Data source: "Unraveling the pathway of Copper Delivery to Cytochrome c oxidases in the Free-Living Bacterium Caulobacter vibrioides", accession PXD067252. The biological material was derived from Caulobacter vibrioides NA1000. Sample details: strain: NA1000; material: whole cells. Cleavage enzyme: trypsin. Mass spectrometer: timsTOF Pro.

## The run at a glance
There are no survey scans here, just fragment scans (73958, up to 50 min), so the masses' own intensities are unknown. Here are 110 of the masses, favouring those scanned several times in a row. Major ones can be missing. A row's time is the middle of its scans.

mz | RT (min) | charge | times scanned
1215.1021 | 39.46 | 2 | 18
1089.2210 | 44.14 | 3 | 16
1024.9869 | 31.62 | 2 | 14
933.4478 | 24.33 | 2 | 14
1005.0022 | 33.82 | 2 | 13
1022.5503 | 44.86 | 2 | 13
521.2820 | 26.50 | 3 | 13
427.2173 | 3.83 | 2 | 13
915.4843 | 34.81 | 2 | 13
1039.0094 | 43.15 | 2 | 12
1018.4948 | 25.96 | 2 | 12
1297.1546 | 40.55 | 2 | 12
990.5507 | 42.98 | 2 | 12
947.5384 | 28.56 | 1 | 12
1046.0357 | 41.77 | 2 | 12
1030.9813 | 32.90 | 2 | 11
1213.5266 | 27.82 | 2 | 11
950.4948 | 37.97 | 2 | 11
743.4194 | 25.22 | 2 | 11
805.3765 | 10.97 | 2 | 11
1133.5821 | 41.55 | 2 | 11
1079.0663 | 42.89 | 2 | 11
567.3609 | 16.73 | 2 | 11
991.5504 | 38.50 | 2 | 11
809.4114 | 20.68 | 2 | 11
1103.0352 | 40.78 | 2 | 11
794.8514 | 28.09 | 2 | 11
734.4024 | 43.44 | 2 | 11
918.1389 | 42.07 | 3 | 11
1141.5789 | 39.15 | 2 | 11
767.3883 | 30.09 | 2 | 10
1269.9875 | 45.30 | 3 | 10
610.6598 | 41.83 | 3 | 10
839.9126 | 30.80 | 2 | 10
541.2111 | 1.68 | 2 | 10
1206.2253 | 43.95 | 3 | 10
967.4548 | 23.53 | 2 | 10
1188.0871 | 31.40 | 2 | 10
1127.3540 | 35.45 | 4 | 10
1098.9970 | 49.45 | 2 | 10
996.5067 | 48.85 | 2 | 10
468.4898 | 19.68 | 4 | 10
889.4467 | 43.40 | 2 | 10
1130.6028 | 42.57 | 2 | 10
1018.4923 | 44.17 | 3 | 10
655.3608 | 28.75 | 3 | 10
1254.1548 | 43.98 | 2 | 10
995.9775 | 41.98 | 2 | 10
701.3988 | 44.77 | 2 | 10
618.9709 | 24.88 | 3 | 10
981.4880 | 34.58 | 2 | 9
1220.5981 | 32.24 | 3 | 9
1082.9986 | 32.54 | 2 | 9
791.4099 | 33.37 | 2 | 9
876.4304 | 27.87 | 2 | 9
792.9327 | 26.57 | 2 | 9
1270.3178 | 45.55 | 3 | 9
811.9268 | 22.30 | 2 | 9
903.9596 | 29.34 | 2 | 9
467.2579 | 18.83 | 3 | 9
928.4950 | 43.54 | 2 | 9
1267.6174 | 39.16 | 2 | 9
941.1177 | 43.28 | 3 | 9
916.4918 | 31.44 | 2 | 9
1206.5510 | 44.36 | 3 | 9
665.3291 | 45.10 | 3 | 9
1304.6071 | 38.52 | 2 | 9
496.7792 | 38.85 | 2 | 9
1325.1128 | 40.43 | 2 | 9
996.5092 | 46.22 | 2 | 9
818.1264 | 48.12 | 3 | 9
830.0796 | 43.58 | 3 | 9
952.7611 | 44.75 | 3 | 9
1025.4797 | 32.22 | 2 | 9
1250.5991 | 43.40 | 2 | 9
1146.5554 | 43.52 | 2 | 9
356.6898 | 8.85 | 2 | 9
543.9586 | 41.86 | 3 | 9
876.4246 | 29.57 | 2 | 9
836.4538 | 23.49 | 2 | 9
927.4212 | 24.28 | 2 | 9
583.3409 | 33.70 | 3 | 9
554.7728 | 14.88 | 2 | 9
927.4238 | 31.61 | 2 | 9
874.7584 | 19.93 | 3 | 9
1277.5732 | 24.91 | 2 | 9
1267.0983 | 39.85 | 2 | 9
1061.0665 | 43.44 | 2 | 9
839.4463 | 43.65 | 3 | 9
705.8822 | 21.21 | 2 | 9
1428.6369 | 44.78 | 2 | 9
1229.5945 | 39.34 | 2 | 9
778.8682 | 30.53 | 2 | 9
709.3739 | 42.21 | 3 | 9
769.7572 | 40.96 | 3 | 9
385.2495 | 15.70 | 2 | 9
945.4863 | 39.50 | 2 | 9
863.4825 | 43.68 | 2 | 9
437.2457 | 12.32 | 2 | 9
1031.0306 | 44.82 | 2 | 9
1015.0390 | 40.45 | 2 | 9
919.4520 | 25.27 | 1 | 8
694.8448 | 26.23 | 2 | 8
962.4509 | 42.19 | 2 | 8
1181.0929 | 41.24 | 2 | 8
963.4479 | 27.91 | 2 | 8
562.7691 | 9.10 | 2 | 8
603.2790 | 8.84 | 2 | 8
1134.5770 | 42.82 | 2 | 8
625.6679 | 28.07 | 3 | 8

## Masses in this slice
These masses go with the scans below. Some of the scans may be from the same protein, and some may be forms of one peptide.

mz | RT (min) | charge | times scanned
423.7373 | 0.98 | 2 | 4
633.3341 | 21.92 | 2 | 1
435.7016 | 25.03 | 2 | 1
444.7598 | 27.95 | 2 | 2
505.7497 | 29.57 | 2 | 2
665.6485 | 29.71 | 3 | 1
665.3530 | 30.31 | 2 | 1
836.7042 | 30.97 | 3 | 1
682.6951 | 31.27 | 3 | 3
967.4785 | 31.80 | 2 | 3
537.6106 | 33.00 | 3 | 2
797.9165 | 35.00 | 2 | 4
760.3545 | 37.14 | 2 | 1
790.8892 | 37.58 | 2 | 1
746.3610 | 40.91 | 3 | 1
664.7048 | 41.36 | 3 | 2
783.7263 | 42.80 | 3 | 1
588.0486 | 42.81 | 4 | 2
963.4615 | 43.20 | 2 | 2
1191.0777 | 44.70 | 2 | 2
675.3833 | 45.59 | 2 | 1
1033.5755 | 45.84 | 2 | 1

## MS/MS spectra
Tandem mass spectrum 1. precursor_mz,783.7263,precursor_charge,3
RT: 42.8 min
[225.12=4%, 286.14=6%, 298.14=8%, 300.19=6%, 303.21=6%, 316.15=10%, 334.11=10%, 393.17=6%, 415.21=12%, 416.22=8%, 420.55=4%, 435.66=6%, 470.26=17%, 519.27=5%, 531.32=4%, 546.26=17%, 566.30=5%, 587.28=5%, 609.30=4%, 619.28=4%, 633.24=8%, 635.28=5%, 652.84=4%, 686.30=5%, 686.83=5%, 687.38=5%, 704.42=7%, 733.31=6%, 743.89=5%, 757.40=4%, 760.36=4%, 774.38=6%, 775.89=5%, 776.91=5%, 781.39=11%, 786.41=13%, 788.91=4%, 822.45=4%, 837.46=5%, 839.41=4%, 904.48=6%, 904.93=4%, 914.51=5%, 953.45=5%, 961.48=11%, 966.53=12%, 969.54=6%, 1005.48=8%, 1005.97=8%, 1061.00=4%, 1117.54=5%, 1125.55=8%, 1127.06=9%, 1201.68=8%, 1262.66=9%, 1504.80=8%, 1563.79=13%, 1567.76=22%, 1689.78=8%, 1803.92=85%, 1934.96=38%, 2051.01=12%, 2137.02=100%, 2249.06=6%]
Candidates, best first:
- VLSDMPMAMTAHVVYTAIDRK - 0.99
Peaks accounted for: y19 at 2137.02 | y16 at 1803.92 | y17 at 1934.96 | b5 at 546.26 | b4 at 415.21 | int(LSD) at 316.15 | y20++ at 1125.55 | y13 at 1504.80 | int(LSD-H2O) at 298.14 | y10 at 1201.68 | b3 at 300.19 | y2 at 303.21 | y12++ at 687.38 | y13-H2O++ at 743.89 | y4 at 531.32

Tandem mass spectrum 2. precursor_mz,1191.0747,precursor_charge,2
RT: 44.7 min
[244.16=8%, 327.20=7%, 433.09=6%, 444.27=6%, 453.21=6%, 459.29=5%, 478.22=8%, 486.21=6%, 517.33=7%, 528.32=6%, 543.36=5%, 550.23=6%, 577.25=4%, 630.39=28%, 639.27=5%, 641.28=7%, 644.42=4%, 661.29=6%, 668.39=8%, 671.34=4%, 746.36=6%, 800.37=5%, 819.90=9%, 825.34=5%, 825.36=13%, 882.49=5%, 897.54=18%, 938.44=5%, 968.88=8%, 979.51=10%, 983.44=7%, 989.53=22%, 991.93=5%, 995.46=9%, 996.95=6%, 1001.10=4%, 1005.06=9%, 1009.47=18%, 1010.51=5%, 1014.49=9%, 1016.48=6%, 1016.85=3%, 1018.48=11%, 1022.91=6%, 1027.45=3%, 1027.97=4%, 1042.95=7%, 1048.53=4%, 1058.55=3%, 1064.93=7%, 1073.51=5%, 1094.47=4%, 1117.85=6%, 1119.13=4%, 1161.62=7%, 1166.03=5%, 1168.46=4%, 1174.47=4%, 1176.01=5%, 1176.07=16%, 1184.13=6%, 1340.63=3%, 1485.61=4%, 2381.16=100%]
Candidates, best first:
- FAYDAAWLADEAC(+57.02)PAVSVSLPK - 0.90
Peaks accounted for: y6 at 630.39 | b9 at 1009.47 | y9 at 897.54 | b7 at 825.36 | y4 at 444.27 | b5-H2O at 550.23 | b8 at 938.44 | y20-NH3++ at 1073.51 | y5 at 543.36 | b6 at 639.27

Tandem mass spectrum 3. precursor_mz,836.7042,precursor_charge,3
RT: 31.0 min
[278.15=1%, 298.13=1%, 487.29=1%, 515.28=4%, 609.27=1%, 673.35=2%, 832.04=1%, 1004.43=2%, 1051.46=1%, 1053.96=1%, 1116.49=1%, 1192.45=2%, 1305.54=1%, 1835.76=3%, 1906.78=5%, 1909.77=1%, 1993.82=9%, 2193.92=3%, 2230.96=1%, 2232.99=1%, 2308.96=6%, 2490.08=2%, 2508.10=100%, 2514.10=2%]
Candidates, best first:
- AKDSLSAGC(+57.02)DVVLHC(+57.02)NGDMAEMK - 0.99
Peaks accounted for: p at 2508.10 | y18 at 1993.82 | y21 at 2308.96 | y17 at 1906.78 | b5 at 515.28 | y16 at 1835.76 | y20 at 2193.92 | b7 at 673.35 | y10 at 1192.45 | y11 at 1305.54 | y2 at 278.15 | y5 at 609.27 | y19++ at 1053.96 | b21 at 2230.96 | b3-NH3 at 298.13 | a5 at 487.29 | b20++ at 1051.46

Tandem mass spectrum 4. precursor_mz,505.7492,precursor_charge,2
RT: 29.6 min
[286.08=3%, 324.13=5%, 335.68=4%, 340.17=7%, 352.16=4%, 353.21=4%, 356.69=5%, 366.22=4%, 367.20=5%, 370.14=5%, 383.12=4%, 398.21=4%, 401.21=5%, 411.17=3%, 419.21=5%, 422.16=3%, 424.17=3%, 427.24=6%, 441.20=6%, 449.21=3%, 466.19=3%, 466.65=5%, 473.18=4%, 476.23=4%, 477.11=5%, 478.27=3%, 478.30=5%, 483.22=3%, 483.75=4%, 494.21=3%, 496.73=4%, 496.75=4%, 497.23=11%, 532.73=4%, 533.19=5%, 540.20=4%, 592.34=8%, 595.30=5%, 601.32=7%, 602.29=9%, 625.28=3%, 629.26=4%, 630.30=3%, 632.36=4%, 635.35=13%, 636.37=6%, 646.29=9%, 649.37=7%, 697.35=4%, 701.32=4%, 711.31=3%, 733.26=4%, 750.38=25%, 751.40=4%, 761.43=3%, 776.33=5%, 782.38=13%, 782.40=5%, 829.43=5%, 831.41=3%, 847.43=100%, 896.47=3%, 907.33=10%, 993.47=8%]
Candidates, best first:
- YDT(-18.01)GNIFAK - 0.60
- YD(-18.01)TGNIFAK - 0.30
Same sequence; the site is what is uncertain.
Peaks accounted for, assuming the first: y8 at 847.43 | p-NH3++ at 497.23 | b6 at 646.29 | y5 at 592.34 | y6 at 649.37 | b7-NH3 at 776.33 | y4 at 478.30 | y8-H2O at 829.43 | b5 at 533.19 | b6-NH3 at 629.26 | p-H2O++ at 496.75

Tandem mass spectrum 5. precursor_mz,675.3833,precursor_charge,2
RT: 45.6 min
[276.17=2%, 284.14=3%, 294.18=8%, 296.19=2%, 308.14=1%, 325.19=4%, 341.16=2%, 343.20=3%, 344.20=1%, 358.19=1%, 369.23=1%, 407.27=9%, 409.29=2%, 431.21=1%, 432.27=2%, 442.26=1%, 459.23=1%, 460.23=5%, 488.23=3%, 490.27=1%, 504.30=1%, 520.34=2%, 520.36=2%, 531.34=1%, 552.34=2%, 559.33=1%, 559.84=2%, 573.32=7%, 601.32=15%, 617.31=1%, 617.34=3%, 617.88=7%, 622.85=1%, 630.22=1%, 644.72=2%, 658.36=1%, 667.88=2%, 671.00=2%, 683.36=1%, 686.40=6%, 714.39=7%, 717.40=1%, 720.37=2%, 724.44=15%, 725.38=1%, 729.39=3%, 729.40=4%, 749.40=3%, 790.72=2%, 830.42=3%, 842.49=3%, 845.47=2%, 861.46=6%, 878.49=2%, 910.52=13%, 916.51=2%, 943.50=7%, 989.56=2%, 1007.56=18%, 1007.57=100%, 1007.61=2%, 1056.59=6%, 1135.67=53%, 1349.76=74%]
Candidates, best first:
- DVKPWGFILFK - 0.99
Peaks accounted for: y8 at 1007.57 | p at 1349.76 | y9 at 1135.67 | y6 at 724.44 | int(PWGFI) at 601.32 | y7 at 910.52 | y3 at 407.27 | y2 at 294.18 | b8 at 943.50 | y10++ at 617.88 | b9 at 1056.59 | b3-H2O at 325.19 | b3 at 343.20 | b7 at 830.42 | int(PWG) at 341.16 | y4 at 520.34 | b6 at 683.36

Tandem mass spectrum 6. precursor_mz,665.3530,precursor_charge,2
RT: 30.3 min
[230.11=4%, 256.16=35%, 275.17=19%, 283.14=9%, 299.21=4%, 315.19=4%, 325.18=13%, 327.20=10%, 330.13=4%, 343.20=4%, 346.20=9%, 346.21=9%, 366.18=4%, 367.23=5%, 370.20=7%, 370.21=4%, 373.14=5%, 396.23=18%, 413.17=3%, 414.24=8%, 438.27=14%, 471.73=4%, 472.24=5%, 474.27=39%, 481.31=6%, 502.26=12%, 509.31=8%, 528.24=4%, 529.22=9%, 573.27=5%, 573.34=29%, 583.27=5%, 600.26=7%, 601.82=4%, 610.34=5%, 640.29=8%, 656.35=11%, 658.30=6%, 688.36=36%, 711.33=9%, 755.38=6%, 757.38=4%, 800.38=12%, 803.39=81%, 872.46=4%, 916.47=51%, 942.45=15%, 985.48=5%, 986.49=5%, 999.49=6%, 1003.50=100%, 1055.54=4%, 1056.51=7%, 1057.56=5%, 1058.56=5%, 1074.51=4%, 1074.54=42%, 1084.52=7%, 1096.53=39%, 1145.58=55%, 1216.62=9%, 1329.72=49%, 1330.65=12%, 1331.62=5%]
Candidates, best first:
- LAAASLDDVGAAAGK - 0.99
Peaks accounted for: y11 at 1003.50 | y9 at 803.39 | y13 at 1145.58 | y10 at 916.47 | y12 at 1074.54 | y6 at 474.27 | y8 at 688.36 | b3 at 256.16 | y7 at 573.34 | y3 at 275.17 | b5-H2O at 396.23 | y11++ at 502.26 | p-H2O++ at 656.35 | b4 at 327.20 | y4 at 346.21 | y14 at 1216.62 | b6-H2O at 509.31 | b5 at 414.24 | int(AASL) at 343.20 | b8 at 757.38 | a4 at 299.21 | b12 at 1055.54 | int(AAS) at 230.11

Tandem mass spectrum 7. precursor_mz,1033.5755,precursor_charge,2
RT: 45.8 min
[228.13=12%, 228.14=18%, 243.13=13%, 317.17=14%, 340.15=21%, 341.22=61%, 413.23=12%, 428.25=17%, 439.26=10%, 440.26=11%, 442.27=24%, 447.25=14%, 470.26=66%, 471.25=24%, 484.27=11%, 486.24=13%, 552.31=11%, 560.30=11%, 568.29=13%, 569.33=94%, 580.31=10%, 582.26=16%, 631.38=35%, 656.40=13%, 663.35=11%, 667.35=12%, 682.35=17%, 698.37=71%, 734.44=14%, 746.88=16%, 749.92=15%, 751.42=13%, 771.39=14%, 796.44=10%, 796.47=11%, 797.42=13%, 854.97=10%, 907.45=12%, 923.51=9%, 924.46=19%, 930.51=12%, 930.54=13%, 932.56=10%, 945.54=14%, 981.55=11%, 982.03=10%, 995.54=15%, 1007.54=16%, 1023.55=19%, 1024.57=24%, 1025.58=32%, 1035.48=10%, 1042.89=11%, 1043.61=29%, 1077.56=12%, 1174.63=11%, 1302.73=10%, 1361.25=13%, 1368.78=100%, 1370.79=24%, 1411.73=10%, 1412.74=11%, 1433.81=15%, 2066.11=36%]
Candidates, best first:
- NLLEVEPEVLADLIAATQK - 0.99
Peaks accounted for: y13 at 1368.78 | b5 at 569.33 | b6 at 698.37 | b4 at 470.26 | b3 at 341.22 | y6 at 631.38 | y10 at 1043.61 | a4 at 442.27 | int(LEVE) at 471.25 | p-H2O++ at 1024.57 | b9 at 1023.55 | b8 at 924.46 | a9 at 995.54 | y4 at 447.25 | y9 at 930.54 | b2 at 228.13 | b8-NH3 at 907.45 | b5-NH3 at 552.31 | y16-NH3++ at 854.97 | int(PEVL) at 439.26

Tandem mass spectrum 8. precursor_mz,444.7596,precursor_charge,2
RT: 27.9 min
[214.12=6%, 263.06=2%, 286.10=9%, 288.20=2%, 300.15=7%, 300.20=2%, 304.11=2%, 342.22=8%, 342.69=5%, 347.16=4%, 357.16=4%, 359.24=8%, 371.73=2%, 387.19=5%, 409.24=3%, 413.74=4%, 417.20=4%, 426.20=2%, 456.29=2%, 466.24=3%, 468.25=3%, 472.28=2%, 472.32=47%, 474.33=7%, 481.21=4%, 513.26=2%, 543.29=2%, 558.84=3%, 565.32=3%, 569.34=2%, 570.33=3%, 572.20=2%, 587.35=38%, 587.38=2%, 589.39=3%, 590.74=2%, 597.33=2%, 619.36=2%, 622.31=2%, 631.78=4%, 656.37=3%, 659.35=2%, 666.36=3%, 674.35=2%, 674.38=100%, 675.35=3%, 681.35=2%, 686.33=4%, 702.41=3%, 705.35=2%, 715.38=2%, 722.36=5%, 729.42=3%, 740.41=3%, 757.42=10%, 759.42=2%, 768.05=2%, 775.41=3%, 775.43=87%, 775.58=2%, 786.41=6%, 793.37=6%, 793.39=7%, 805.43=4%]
Candidates, best first: none found

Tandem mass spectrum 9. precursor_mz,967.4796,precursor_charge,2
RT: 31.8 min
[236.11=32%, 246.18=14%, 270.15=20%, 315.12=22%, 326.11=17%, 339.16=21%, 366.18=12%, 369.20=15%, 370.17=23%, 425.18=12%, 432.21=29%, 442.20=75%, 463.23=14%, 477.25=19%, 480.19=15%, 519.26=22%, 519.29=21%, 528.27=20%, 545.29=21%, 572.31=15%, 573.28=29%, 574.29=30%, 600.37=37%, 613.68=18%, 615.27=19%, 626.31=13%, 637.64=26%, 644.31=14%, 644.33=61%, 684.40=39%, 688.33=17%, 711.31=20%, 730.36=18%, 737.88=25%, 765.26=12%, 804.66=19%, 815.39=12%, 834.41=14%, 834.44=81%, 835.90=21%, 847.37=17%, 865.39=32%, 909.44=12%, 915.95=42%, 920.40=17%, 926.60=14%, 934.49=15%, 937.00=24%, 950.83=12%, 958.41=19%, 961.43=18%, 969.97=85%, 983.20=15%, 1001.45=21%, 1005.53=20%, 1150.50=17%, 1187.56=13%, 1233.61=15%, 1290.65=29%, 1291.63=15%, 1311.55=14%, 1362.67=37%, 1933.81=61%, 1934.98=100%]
Candidates, best first:
- N(+0.98)GSTVIAGDGQVSM(+15.99)GPTVVK - 0.55
- NGSTVIAGDGQ(+0.98)VSM(+15.99)GPTVVK - 0.05
Same sequence; the site is what is uncertain.
Peaks accounted for, assuming the first: y8 at 834.44 | b5-H2O at 442.20 | b7 at 644.33 | y6 at 600.37 | b6 at 573.28 | y13 at 1290.65 | y15++ at 737.88 | a6 at 545.29 | b11 at 1001.45 | y12 at 1233.61 | y2 at 246.18 | b7-H2O at 626.31 | b13 at 1187.56

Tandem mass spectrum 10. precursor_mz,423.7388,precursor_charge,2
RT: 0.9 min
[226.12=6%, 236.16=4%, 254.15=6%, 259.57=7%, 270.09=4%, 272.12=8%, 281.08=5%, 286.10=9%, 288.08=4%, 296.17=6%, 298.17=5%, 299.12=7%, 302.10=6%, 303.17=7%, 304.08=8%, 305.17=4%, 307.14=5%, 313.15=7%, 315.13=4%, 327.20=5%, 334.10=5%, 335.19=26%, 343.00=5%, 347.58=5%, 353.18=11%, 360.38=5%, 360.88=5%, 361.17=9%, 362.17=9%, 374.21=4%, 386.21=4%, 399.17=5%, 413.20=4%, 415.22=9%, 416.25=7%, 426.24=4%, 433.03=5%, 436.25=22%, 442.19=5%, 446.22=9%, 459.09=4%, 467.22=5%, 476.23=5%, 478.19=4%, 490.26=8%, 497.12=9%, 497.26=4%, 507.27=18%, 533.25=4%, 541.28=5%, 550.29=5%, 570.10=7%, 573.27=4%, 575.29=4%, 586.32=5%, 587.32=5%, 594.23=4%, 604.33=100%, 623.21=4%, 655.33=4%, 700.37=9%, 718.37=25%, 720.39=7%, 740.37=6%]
Candidates, best first:
- KNPATTSK - 0.98
Peaks accounted for: y6 at 604.33 | y3 at 335.19 | y7 at 718.37 | y4 at 436.25 | p-NH3++ at 415.22 | b7 at 700.37 | int(ATTS) at 361.17 | b2-NH3 at 226.12 | b6-H2O++ at 298.17 | y6-H2O at 586.32

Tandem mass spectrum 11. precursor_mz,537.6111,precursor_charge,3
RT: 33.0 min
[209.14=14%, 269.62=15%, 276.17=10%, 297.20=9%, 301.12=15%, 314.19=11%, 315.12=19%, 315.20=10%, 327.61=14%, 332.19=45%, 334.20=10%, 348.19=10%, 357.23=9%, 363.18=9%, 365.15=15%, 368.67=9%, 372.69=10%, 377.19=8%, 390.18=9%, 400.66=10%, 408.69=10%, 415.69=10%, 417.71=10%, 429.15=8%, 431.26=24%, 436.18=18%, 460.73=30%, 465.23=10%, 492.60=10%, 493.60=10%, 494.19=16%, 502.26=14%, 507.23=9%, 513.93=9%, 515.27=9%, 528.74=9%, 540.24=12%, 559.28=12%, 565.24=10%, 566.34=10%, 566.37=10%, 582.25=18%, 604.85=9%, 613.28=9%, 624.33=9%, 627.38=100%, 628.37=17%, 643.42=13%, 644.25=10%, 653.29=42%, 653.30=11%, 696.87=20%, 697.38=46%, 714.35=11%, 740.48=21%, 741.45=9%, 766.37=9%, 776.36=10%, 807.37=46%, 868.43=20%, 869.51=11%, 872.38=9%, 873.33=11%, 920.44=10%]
Candidates, best first:
- AM(+15.99)ADSHLELPVVNAK - 0.99
Peaks accounted for: y6 at 627.38 | y3 at 332.19 | y4 at 431.26 | y13++ at 696.87 | b6++ at 315.12 | b8++ at 436.18 | y8 at 869.51 | y6++ at 314.19 | b9-CH4SO at 920.44 | y14+++ at 513.93

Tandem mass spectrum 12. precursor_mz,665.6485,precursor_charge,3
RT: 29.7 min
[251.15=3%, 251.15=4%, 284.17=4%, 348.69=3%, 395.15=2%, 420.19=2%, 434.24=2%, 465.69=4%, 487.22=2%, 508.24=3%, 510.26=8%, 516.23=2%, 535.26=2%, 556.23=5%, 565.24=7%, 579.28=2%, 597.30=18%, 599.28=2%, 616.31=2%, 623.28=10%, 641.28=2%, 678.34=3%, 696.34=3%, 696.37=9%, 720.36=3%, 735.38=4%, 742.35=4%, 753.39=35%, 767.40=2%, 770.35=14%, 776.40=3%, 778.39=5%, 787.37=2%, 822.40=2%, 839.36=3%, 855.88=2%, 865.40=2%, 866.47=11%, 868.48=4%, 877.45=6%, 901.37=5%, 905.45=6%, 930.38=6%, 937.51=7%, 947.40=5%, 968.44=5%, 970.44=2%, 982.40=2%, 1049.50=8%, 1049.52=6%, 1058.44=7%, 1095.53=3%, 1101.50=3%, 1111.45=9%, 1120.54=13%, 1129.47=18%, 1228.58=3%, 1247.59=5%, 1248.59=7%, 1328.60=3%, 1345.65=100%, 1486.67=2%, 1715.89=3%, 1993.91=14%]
Candidates, best first:
- LHQEDFC(+57.02)QALGVSPEHK - 0.99
Peaks accounted for: y7 at 753.39 | y5 at 597.30 | b9 at 1129.47 | b6 at 770.35 | y8 at 866.47 | b5 at 623.28 | b9-H2O at 1111.45 | y6 at 696.37 | y4 at 510.26 | b8 at 1058.44 | y9 at 937.51 | b9++ at 565.24 | b7 at 930.38 | b9-H2O++ at 556.23 | y2 at 284.17 | a6 at 742.35 | b2 at 251.15 | y7-H2O at 735.38 | b7++ at 465.69 | y6++ at 348.69 | b11-H2O++ at 641.28 | y5-H2O at 579.28

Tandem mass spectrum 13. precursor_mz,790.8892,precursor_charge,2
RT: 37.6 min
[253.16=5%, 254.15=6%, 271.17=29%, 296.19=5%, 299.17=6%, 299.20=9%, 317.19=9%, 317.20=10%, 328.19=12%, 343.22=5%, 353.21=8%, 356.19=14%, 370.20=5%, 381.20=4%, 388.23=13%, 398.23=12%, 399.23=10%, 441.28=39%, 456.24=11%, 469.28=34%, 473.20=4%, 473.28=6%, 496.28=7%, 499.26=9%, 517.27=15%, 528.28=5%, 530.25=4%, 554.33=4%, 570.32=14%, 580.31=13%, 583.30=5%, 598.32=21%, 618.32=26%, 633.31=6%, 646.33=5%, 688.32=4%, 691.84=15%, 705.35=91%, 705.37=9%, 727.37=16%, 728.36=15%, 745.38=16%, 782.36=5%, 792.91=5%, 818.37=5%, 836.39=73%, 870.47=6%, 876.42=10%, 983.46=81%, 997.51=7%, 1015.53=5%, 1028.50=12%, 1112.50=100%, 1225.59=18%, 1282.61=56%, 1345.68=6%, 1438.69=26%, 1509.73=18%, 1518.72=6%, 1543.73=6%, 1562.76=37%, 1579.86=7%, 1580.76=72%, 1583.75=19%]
Candidates, best first:
- AAGVGLEFMSTEAAAR - 0.99
Peaks accounted for: y10 at 1112.50 | y7 at 705.35 | y9 at 983.46 | y8 at 836.39 | y12 at 1282.61 | a6 at 441.28 | b6 at 469.28 | a4 at 271.17 | y6 at 618.32 | y14 at 1438.69 | b7 at 598.32 | y11 at 1225.59 | y15 at 1509.73 | b8 at 745.38 | b8-H2O at 727.37 | y5 at 517.27 | a7 at 570.32 | b5 at 356.19 | y4 at 388.23 | b7-H2O at 580.31 | a5 at 328.19 | y3 at 317.20 | b9 at 876.42 | int(VGLE) at 399.23 | y5-H2O at 499.26 | b4 at 299.17 | y8-H2O at 818.37 | y7-NH3 at 688.32

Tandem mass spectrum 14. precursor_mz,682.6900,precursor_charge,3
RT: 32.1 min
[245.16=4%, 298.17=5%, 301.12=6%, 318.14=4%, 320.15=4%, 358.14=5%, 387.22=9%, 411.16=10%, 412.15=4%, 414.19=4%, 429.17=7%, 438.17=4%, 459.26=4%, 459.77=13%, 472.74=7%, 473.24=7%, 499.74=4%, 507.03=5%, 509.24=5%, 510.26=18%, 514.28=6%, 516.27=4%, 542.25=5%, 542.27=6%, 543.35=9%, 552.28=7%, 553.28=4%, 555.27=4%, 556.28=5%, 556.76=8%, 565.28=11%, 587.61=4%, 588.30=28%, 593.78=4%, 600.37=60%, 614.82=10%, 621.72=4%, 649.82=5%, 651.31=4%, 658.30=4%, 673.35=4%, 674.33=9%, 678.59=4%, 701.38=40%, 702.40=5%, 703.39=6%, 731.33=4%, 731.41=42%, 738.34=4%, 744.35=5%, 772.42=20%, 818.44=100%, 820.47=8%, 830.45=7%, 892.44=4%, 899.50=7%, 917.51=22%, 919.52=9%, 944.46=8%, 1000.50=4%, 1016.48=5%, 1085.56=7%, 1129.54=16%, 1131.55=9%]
Candidates, best first:
- KN(+0.98)GSTVIAGDGQVSMGPTVVK - 0.85
Peaks accounted for: y8 at 818.44 | y6 at 600.37 | y7 at 731.41 | b7 at 701.38 | b6 at 588.30 | y9 at 917.51 | b8 at 772.42 | b12 at 1129.54 | b12++ at 565.28 | b13++ at 614.82 | y5 at 543.35 | b10 at 944.46 | b12-NH3++ at 556.76 | b10++ isotope at 473.24 | b10++ at 472.74 | y9-H2O at 899.50 | y11-NH3 at 1085.56 | y10-H2O++ at 514.28 | int(GDGQ) at 358.14 | b19-NH3++ at 892.44 | y9++ at 459.26 | y14++ at 673.35

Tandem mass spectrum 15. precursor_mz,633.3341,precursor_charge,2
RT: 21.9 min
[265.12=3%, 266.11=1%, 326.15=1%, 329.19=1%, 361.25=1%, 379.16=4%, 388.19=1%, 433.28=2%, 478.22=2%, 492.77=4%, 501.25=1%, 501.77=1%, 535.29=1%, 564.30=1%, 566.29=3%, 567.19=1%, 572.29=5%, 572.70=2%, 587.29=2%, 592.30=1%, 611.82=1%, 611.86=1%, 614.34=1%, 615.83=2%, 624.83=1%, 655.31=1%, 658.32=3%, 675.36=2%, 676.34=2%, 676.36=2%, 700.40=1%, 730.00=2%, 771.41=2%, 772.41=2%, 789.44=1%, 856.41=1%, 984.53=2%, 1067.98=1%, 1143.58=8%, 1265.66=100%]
Candidates, best first:
- TYNVLASEGRR - 0.90
Peaks accounted for: p at 1265.66 | b3 at 379.16 | y9-NH3++ at 492.77 | b2 at 265.12 | y6-NH3 at 658.32 | y5-NH3 at 587.29 | y9-NH3 at 984.53 | y7-NH3 at 771.41 | y6 at 675.36 | b4 at 478.22 | p-NH3++ at 624.83

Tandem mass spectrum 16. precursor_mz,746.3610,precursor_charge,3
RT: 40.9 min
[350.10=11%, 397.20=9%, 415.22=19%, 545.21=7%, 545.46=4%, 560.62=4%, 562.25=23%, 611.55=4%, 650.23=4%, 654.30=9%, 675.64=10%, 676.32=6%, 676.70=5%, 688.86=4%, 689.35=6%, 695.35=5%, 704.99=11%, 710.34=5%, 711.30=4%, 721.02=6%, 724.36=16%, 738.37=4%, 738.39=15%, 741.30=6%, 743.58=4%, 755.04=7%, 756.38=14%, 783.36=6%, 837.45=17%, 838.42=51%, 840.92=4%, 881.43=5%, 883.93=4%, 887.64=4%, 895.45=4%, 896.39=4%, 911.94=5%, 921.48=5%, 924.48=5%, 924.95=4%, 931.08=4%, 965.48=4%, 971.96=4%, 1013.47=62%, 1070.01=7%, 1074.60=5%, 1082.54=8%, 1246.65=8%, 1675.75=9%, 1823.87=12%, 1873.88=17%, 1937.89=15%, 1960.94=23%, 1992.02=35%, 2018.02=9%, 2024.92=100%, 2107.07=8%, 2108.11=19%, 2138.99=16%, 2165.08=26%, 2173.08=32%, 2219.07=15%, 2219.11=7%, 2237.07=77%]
Candidates, best first:
- VLSDM(+15.99)PMAMTAHVVYTAIDR - 0.90
Peaks accounted for: y18 at 2024.92 | p at 2237.07 | y15++ at 838.42 | y18-CH4SO at 1960.94 | b5 at 562.25 | b4 at 415.22 | y7 at 837.45 | y17-CH4SO at 1873.88 | y13++ at 724.36 | y17 at 1937.89 | int(SDM(+15.99)) at 350.10 | y18+++ at 675.64 | y16++ at 911.94 | y12++ at 688.86 | y6 at 738.37

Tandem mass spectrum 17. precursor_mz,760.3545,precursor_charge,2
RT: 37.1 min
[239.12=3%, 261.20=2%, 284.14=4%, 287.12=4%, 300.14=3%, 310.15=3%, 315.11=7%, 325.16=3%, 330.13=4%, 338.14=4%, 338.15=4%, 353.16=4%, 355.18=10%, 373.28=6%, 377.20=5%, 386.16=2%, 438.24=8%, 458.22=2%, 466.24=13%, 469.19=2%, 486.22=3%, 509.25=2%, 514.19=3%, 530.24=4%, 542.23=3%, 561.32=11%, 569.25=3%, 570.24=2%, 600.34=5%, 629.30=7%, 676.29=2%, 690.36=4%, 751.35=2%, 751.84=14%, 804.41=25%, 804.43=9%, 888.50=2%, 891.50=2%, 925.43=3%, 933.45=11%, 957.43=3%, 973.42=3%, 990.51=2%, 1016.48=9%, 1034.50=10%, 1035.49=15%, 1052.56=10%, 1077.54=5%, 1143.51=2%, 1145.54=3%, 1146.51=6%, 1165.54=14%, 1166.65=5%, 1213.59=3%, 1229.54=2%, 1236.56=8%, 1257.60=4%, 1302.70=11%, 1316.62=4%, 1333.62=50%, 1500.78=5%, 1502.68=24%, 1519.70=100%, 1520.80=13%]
Candidates, best first:
- WPAMTENEALAMR - 0.99
Peaks accounted for: p at 1519.70 | y12 at 1333.62 | y7 at 804.41 | y10 at 1165.54 | p-NH3++ at 751.84 | y8 at 933.45 | y5 at 561.32 | y9 at 1034.50 | b3 at 355.18 | y9-H2O at 1016.48 | y11 at 1236.56 | y3 at 377.20 | b2 at 284.14 | y12-NH3 at 1316.62 | y6 at 690.36 | b5-H2O at 569.25 | int(PAM) at 300.14 | b4 at 486.22 | b10 at 1143.51 | p-H2O++ at 751.35 | y8-H2O++ at 458.22

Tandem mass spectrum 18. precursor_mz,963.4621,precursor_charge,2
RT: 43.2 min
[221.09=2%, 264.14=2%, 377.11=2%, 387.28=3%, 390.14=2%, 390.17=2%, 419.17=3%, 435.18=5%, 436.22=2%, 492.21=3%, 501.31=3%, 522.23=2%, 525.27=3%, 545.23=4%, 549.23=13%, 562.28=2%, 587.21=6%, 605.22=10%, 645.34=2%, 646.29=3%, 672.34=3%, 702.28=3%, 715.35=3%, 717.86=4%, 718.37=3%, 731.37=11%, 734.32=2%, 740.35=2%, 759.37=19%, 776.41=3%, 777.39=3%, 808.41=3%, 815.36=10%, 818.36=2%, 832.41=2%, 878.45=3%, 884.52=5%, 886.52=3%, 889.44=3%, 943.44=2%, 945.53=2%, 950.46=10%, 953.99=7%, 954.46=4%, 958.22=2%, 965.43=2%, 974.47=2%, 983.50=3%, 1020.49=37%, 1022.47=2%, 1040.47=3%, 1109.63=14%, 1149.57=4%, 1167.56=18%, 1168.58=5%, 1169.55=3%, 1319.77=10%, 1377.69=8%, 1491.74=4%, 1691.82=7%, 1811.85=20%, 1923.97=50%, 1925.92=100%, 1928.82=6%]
Candidates, best first:
- YAAEGGPIFPDC(+57.02)FNLVR - 0.99
Peaks accounted for: p at 1925.92 | y8 at 1020.49 | b8 at 759.37 | y9 at 1167.56 | b6 at 549.23 | a8 at 731.37 | y11 at 1377.69 | y15 at 1691.82 | b4 at 435.18 | y13 at 1491.74 | p-H2O++ at 954.46 | y12++ at 717.86 | y9-H2O at 1149.57 | y4 at 501.31 | y3 at 387.28 | y6 at 808.41 | b7 at 646.29 | b5 at 492.21
Likely co-fragmented peptide: LDC(+57.02)DTPLPQPLDALTVR/2 at m/z 962.49, with b5 at 605.22 | b7 at 815.36 | y8 at 884.52 | b9 at 1040.47 | y10 at 1109.63 | y12 at 1319.77

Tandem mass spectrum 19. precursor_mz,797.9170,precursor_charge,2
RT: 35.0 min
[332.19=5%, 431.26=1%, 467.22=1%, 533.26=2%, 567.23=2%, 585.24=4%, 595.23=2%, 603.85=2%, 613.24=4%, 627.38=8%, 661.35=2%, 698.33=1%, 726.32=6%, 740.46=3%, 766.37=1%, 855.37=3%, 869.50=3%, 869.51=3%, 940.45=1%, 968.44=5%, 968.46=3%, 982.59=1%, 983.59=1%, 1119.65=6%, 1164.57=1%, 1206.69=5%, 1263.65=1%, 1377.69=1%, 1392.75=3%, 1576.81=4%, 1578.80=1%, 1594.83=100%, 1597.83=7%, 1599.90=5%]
Compared with scan 11, the neutral mass is about 15.99 Da lighter. The peaks in common include that scan's y3, y4, y6 and y8.
Candidates, best first:
- AMADSHLELPVVNAK - 0.99
Peaks accounted for: p at 1594.83 | y6 at 627.38 | y10 at 1119.65 | b7 at 726.32 | y11 at 1206.69 | b9 at 968.44 | y3 at 332.19 | b6 at 613.24 | a6 at 585.24 | y8 at 869.51 | y7 at 740.46 | b8 at 855.37 | y13 at 1392.75 | b10++ at 533.26 | y11++ at 603.85 | y12++ at 661.35 | b6-H2O at 595.23 | b12 at 1263.65 | a9 at 940.45 | b11 at 1164.57 | y4 at 431.26 | y9 isotope at 983.59 | y9 at 982.59 | b13 at 1377.69

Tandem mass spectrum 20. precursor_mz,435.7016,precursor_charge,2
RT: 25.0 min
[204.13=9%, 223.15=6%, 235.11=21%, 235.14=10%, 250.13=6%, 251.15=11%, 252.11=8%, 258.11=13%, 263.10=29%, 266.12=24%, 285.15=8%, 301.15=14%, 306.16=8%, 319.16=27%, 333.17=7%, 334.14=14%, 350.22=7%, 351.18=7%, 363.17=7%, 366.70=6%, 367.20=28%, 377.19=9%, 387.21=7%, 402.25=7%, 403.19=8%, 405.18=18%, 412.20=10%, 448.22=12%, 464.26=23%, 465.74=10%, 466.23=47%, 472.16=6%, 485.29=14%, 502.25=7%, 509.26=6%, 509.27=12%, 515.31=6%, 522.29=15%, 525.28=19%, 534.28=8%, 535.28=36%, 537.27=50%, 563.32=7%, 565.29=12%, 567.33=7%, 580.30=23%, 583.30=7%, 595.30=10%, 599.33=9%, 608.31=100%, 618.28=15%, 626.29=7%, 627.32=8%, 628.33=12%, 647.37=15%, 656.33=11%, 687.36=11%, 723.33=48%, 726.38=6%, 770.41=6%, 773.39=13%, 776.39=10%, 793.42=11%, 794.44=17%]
Candidates, best first:
- FDAAFDGK - 0.99
Peaks accounted for: y6 at 608.31 | y5 at 537.27 | y7 at 723.33 | y4 at 466.23 | b2 at 263.10 | y3 at 319.16 | a2 at 235.11 | b4 at 405.18 | y3-H2O at 301.15 | b3 at 334.14 | int(DAA) at 258.11 | y4-H2O at 448.22 | y2 at 204.13
Likely co-fragmented peptide: YVIHNVAAAYGK/3 at m/z 435.90, with y3 at 367.20 | y5 at 509.27 | b5 at 627.32 | y8 at 793.42

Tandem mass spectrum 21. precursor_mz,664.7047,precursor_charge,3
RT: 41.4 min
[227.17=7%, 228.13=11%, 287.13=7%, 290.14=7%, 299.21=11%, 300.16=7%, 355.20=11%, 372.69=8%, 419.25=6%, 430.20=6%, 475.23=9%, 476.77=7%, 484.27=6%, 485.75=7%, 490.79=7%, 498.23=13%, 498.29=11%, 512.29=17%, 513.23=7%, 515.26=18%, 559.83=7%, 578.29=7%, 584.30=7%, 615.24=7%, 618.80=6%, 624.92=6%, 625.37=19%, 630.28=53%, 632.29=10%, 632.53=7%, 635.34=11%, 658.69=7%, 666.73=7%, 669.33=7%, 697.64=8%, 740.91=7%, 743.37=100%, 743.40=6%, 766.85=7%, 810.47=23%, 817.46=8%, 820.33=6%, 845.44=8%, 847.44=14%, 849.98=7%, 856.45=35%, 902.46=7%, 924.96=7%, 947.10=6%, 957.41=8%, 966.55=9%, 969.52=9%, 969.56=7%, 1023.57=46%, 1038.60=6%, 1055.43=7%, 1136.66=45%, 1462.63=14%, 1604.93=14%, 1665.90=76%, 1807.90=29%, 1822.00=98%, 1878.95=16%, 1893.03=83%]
Candidates, best first:
- VAGVWRPGSLLILDDQPR - 0.99
Peaks accounted for: y6 at 743.37 | y16 at 1822.00 | y17 at 1893.03 | y14 at 1665.90 | y5 at 630.28 | b10 at 1023.57 | b11 at 1136.66 | y7 at 856.45 | b12++ at 625.37 | y4 at 515.26 | b10++ at 512.29 | y4-NH3 at 498.23 | int(PGSL) at 355.20 | b3 at 228.13 | y8 at 969.52 | p-H2O+++ at 658.69 | int(LL) at 227.17 | b11-H2O++ at 559.83

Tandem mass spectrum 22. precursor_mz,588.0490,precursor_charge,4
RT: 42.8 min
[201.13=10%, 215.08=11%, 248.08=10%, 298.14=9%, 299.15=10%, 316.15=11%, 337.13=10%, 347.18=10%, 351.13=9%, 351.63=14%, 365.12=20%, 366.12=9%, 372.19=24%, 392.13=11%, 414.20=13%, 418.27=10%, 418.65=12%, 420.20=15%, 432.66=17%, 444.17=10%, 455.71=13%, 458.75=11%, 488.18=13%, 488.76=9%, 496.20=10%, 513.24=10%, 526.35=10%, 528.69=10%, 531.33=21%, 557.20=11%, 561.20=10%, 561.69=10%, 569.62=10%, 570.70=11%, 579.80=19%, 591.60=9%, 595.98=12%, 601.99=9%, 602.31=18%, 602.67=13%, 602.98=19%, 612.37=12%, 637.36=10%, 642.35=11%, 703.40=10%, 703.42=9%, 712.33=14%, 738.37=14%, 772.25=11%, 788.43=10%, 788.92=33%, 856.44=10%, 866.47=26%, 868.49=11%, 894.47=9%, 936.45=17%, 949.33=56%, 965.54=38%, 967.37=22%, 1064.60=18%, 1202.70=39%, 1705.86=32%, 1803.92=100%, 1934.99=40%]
Same neutral mass as scan 1, at another charge and at about the same time. Shared peaks include that scan's y4, y16 and y17.
Candidates, best first:
- VLSDMPMAMTAHVVYTAIDRK - 0.90
Peaks accounted for: y16 at 1803.92 | y17 at 1934.99 | y8 at 965.54 | y7 at 866.47 | y4 at 531.33 | y9 at 1064.60 | y16+++ isotope at 602.31 | y14++ at 788.43 | y15+++ at 569.62 | y6 at 703.40 | y16+++ at 601.99

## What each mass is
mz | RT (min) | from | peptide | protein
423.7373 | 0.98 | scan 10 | KNPATTSK | beta-N-acetylhexosaminidase (A0A0H3C9G9)
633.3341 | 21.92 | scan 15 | TYNVLASEGRR | Mth938-like membrane protein (A0A0H3C8W3)
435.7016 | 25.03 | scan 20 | FDAAFDGK | beta-N-acetylhexosaminidase (A0A0H3C9G9)
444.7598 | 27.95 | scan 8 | unknown | -
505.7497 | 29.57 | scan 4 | YDT(-18.01)GNIFAK (site uncertain) | Adenosine 5'-monophosphoramidase (A0A0H3CAT7)
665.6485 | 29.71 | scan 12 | LHQEDFC(+57.02)QALGVSPEHK | Toxin protein module HipA (A0A0H3C5Z1)
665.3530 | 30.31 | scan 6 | LAAASLDDVGAAAGK | Conserved membrane spanning protein (A0A0H3C885)
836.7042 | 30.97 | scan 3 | AKDSLSAGC(+57.02)DVVLHC(+57.02)NGDMAEMK | beta-N-acetylhexosaminidase (A0A0H3C9G9)
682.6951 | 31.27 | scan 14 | KN(+0.98)GSTVIAGDGQVSMGPTVVK | hslV
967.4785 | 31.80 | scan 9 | N(+0.98)GSTVIAGDGQVSM(+15.99)GPTVVK (uncertain) | hslV, if the peptide is right
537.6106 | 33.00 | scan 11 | AM(+15.99)ADSHLELPVVNAK | beta-N-acetylhexosaminidase (A0A0H3C9G9)
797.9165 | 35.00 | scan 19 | AMADSHLELPVVNAK | beta-N-acetylhexosaminidase (A0A0H3C9G9)
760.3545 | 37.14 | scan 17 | WPAMTENEALAMR | Toxin protein module HipA (A0A0H3C5Z1)
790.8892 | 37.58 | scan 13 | AAGVGLEFMSTEAAAR | Mth938-like membrane protein (A0A0H3C8W3)
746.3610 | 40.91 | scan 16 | VLSDM(+15.99)PMAMTAHVVYTAIDR | beta-N-acetylhexosaminidase (A0A0H3C9G9)
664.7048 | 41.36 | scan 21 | VAGVWRPGSLLILDDQPR | Mth938-like membrane protein (A0A0H3C8W3)
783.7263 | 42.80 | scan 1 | VLSDMPMAMTAHVVYTAIDRK | beta-N-acetylhexosaminidase (A0A0H3C9G9)
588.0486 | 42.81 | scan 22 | VLSDMPMAMTAHVVYTAIDRK | beta-N-acetylhexosaminidase (A0A0H3C9G9)
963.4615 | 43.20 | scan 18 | YAAEGGPIFPDC(+57.02)FNLVR | Toxin protein module HipA (A0A0H3C5Z1)
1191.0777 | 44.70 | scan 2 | FAYDAAWLADEAC(+57.02)PAVSVSLPK | Toxin protein module HipA (A0A0H3C5Z1)
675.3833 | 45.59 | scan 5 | DVKPWGFILFK | beta-N-acetylhexosaminidase (A0A0H3C9G9)
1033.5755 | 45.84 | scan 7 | NLLEVEPEVLADLIAATQK | Adenosine 5'-monophosphoramidase (A0A0H3CAT7)

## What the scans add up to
- Scans 1, 3, 5, 10, 11, 16, 19, 20 and 22: 7 peptides of beta-N-acetylhexosaminidase (CCNA_02085, A0A0H3C9G9). These scans cover residues 30-40, 184-198, 212-239, 274-296 and 336-343 of its 345 residues.
- Scans 2, 12, 17 and 18: 4 peptides of Toxin protein module HipA (CCNA_00482, A0A0H3C5Z1). These scans cover residues 29-50, 188-200 and 241-274 of its 423 residues.
- Scans 4 and 7: 2 peptides of Adenosine 5'-monophosphoramidase (CCNA_02555, A0A0H3CAT7). These scans cover residues 7-15 and 57-75 of its 144 residues.
- Scans 13, 15 and 21: 3 peptides of Mth938-like membrane protein (CCNA_02068, A0A0H3C8W3). These scans cover residues 17-34 and 83-109 of its 117 residues.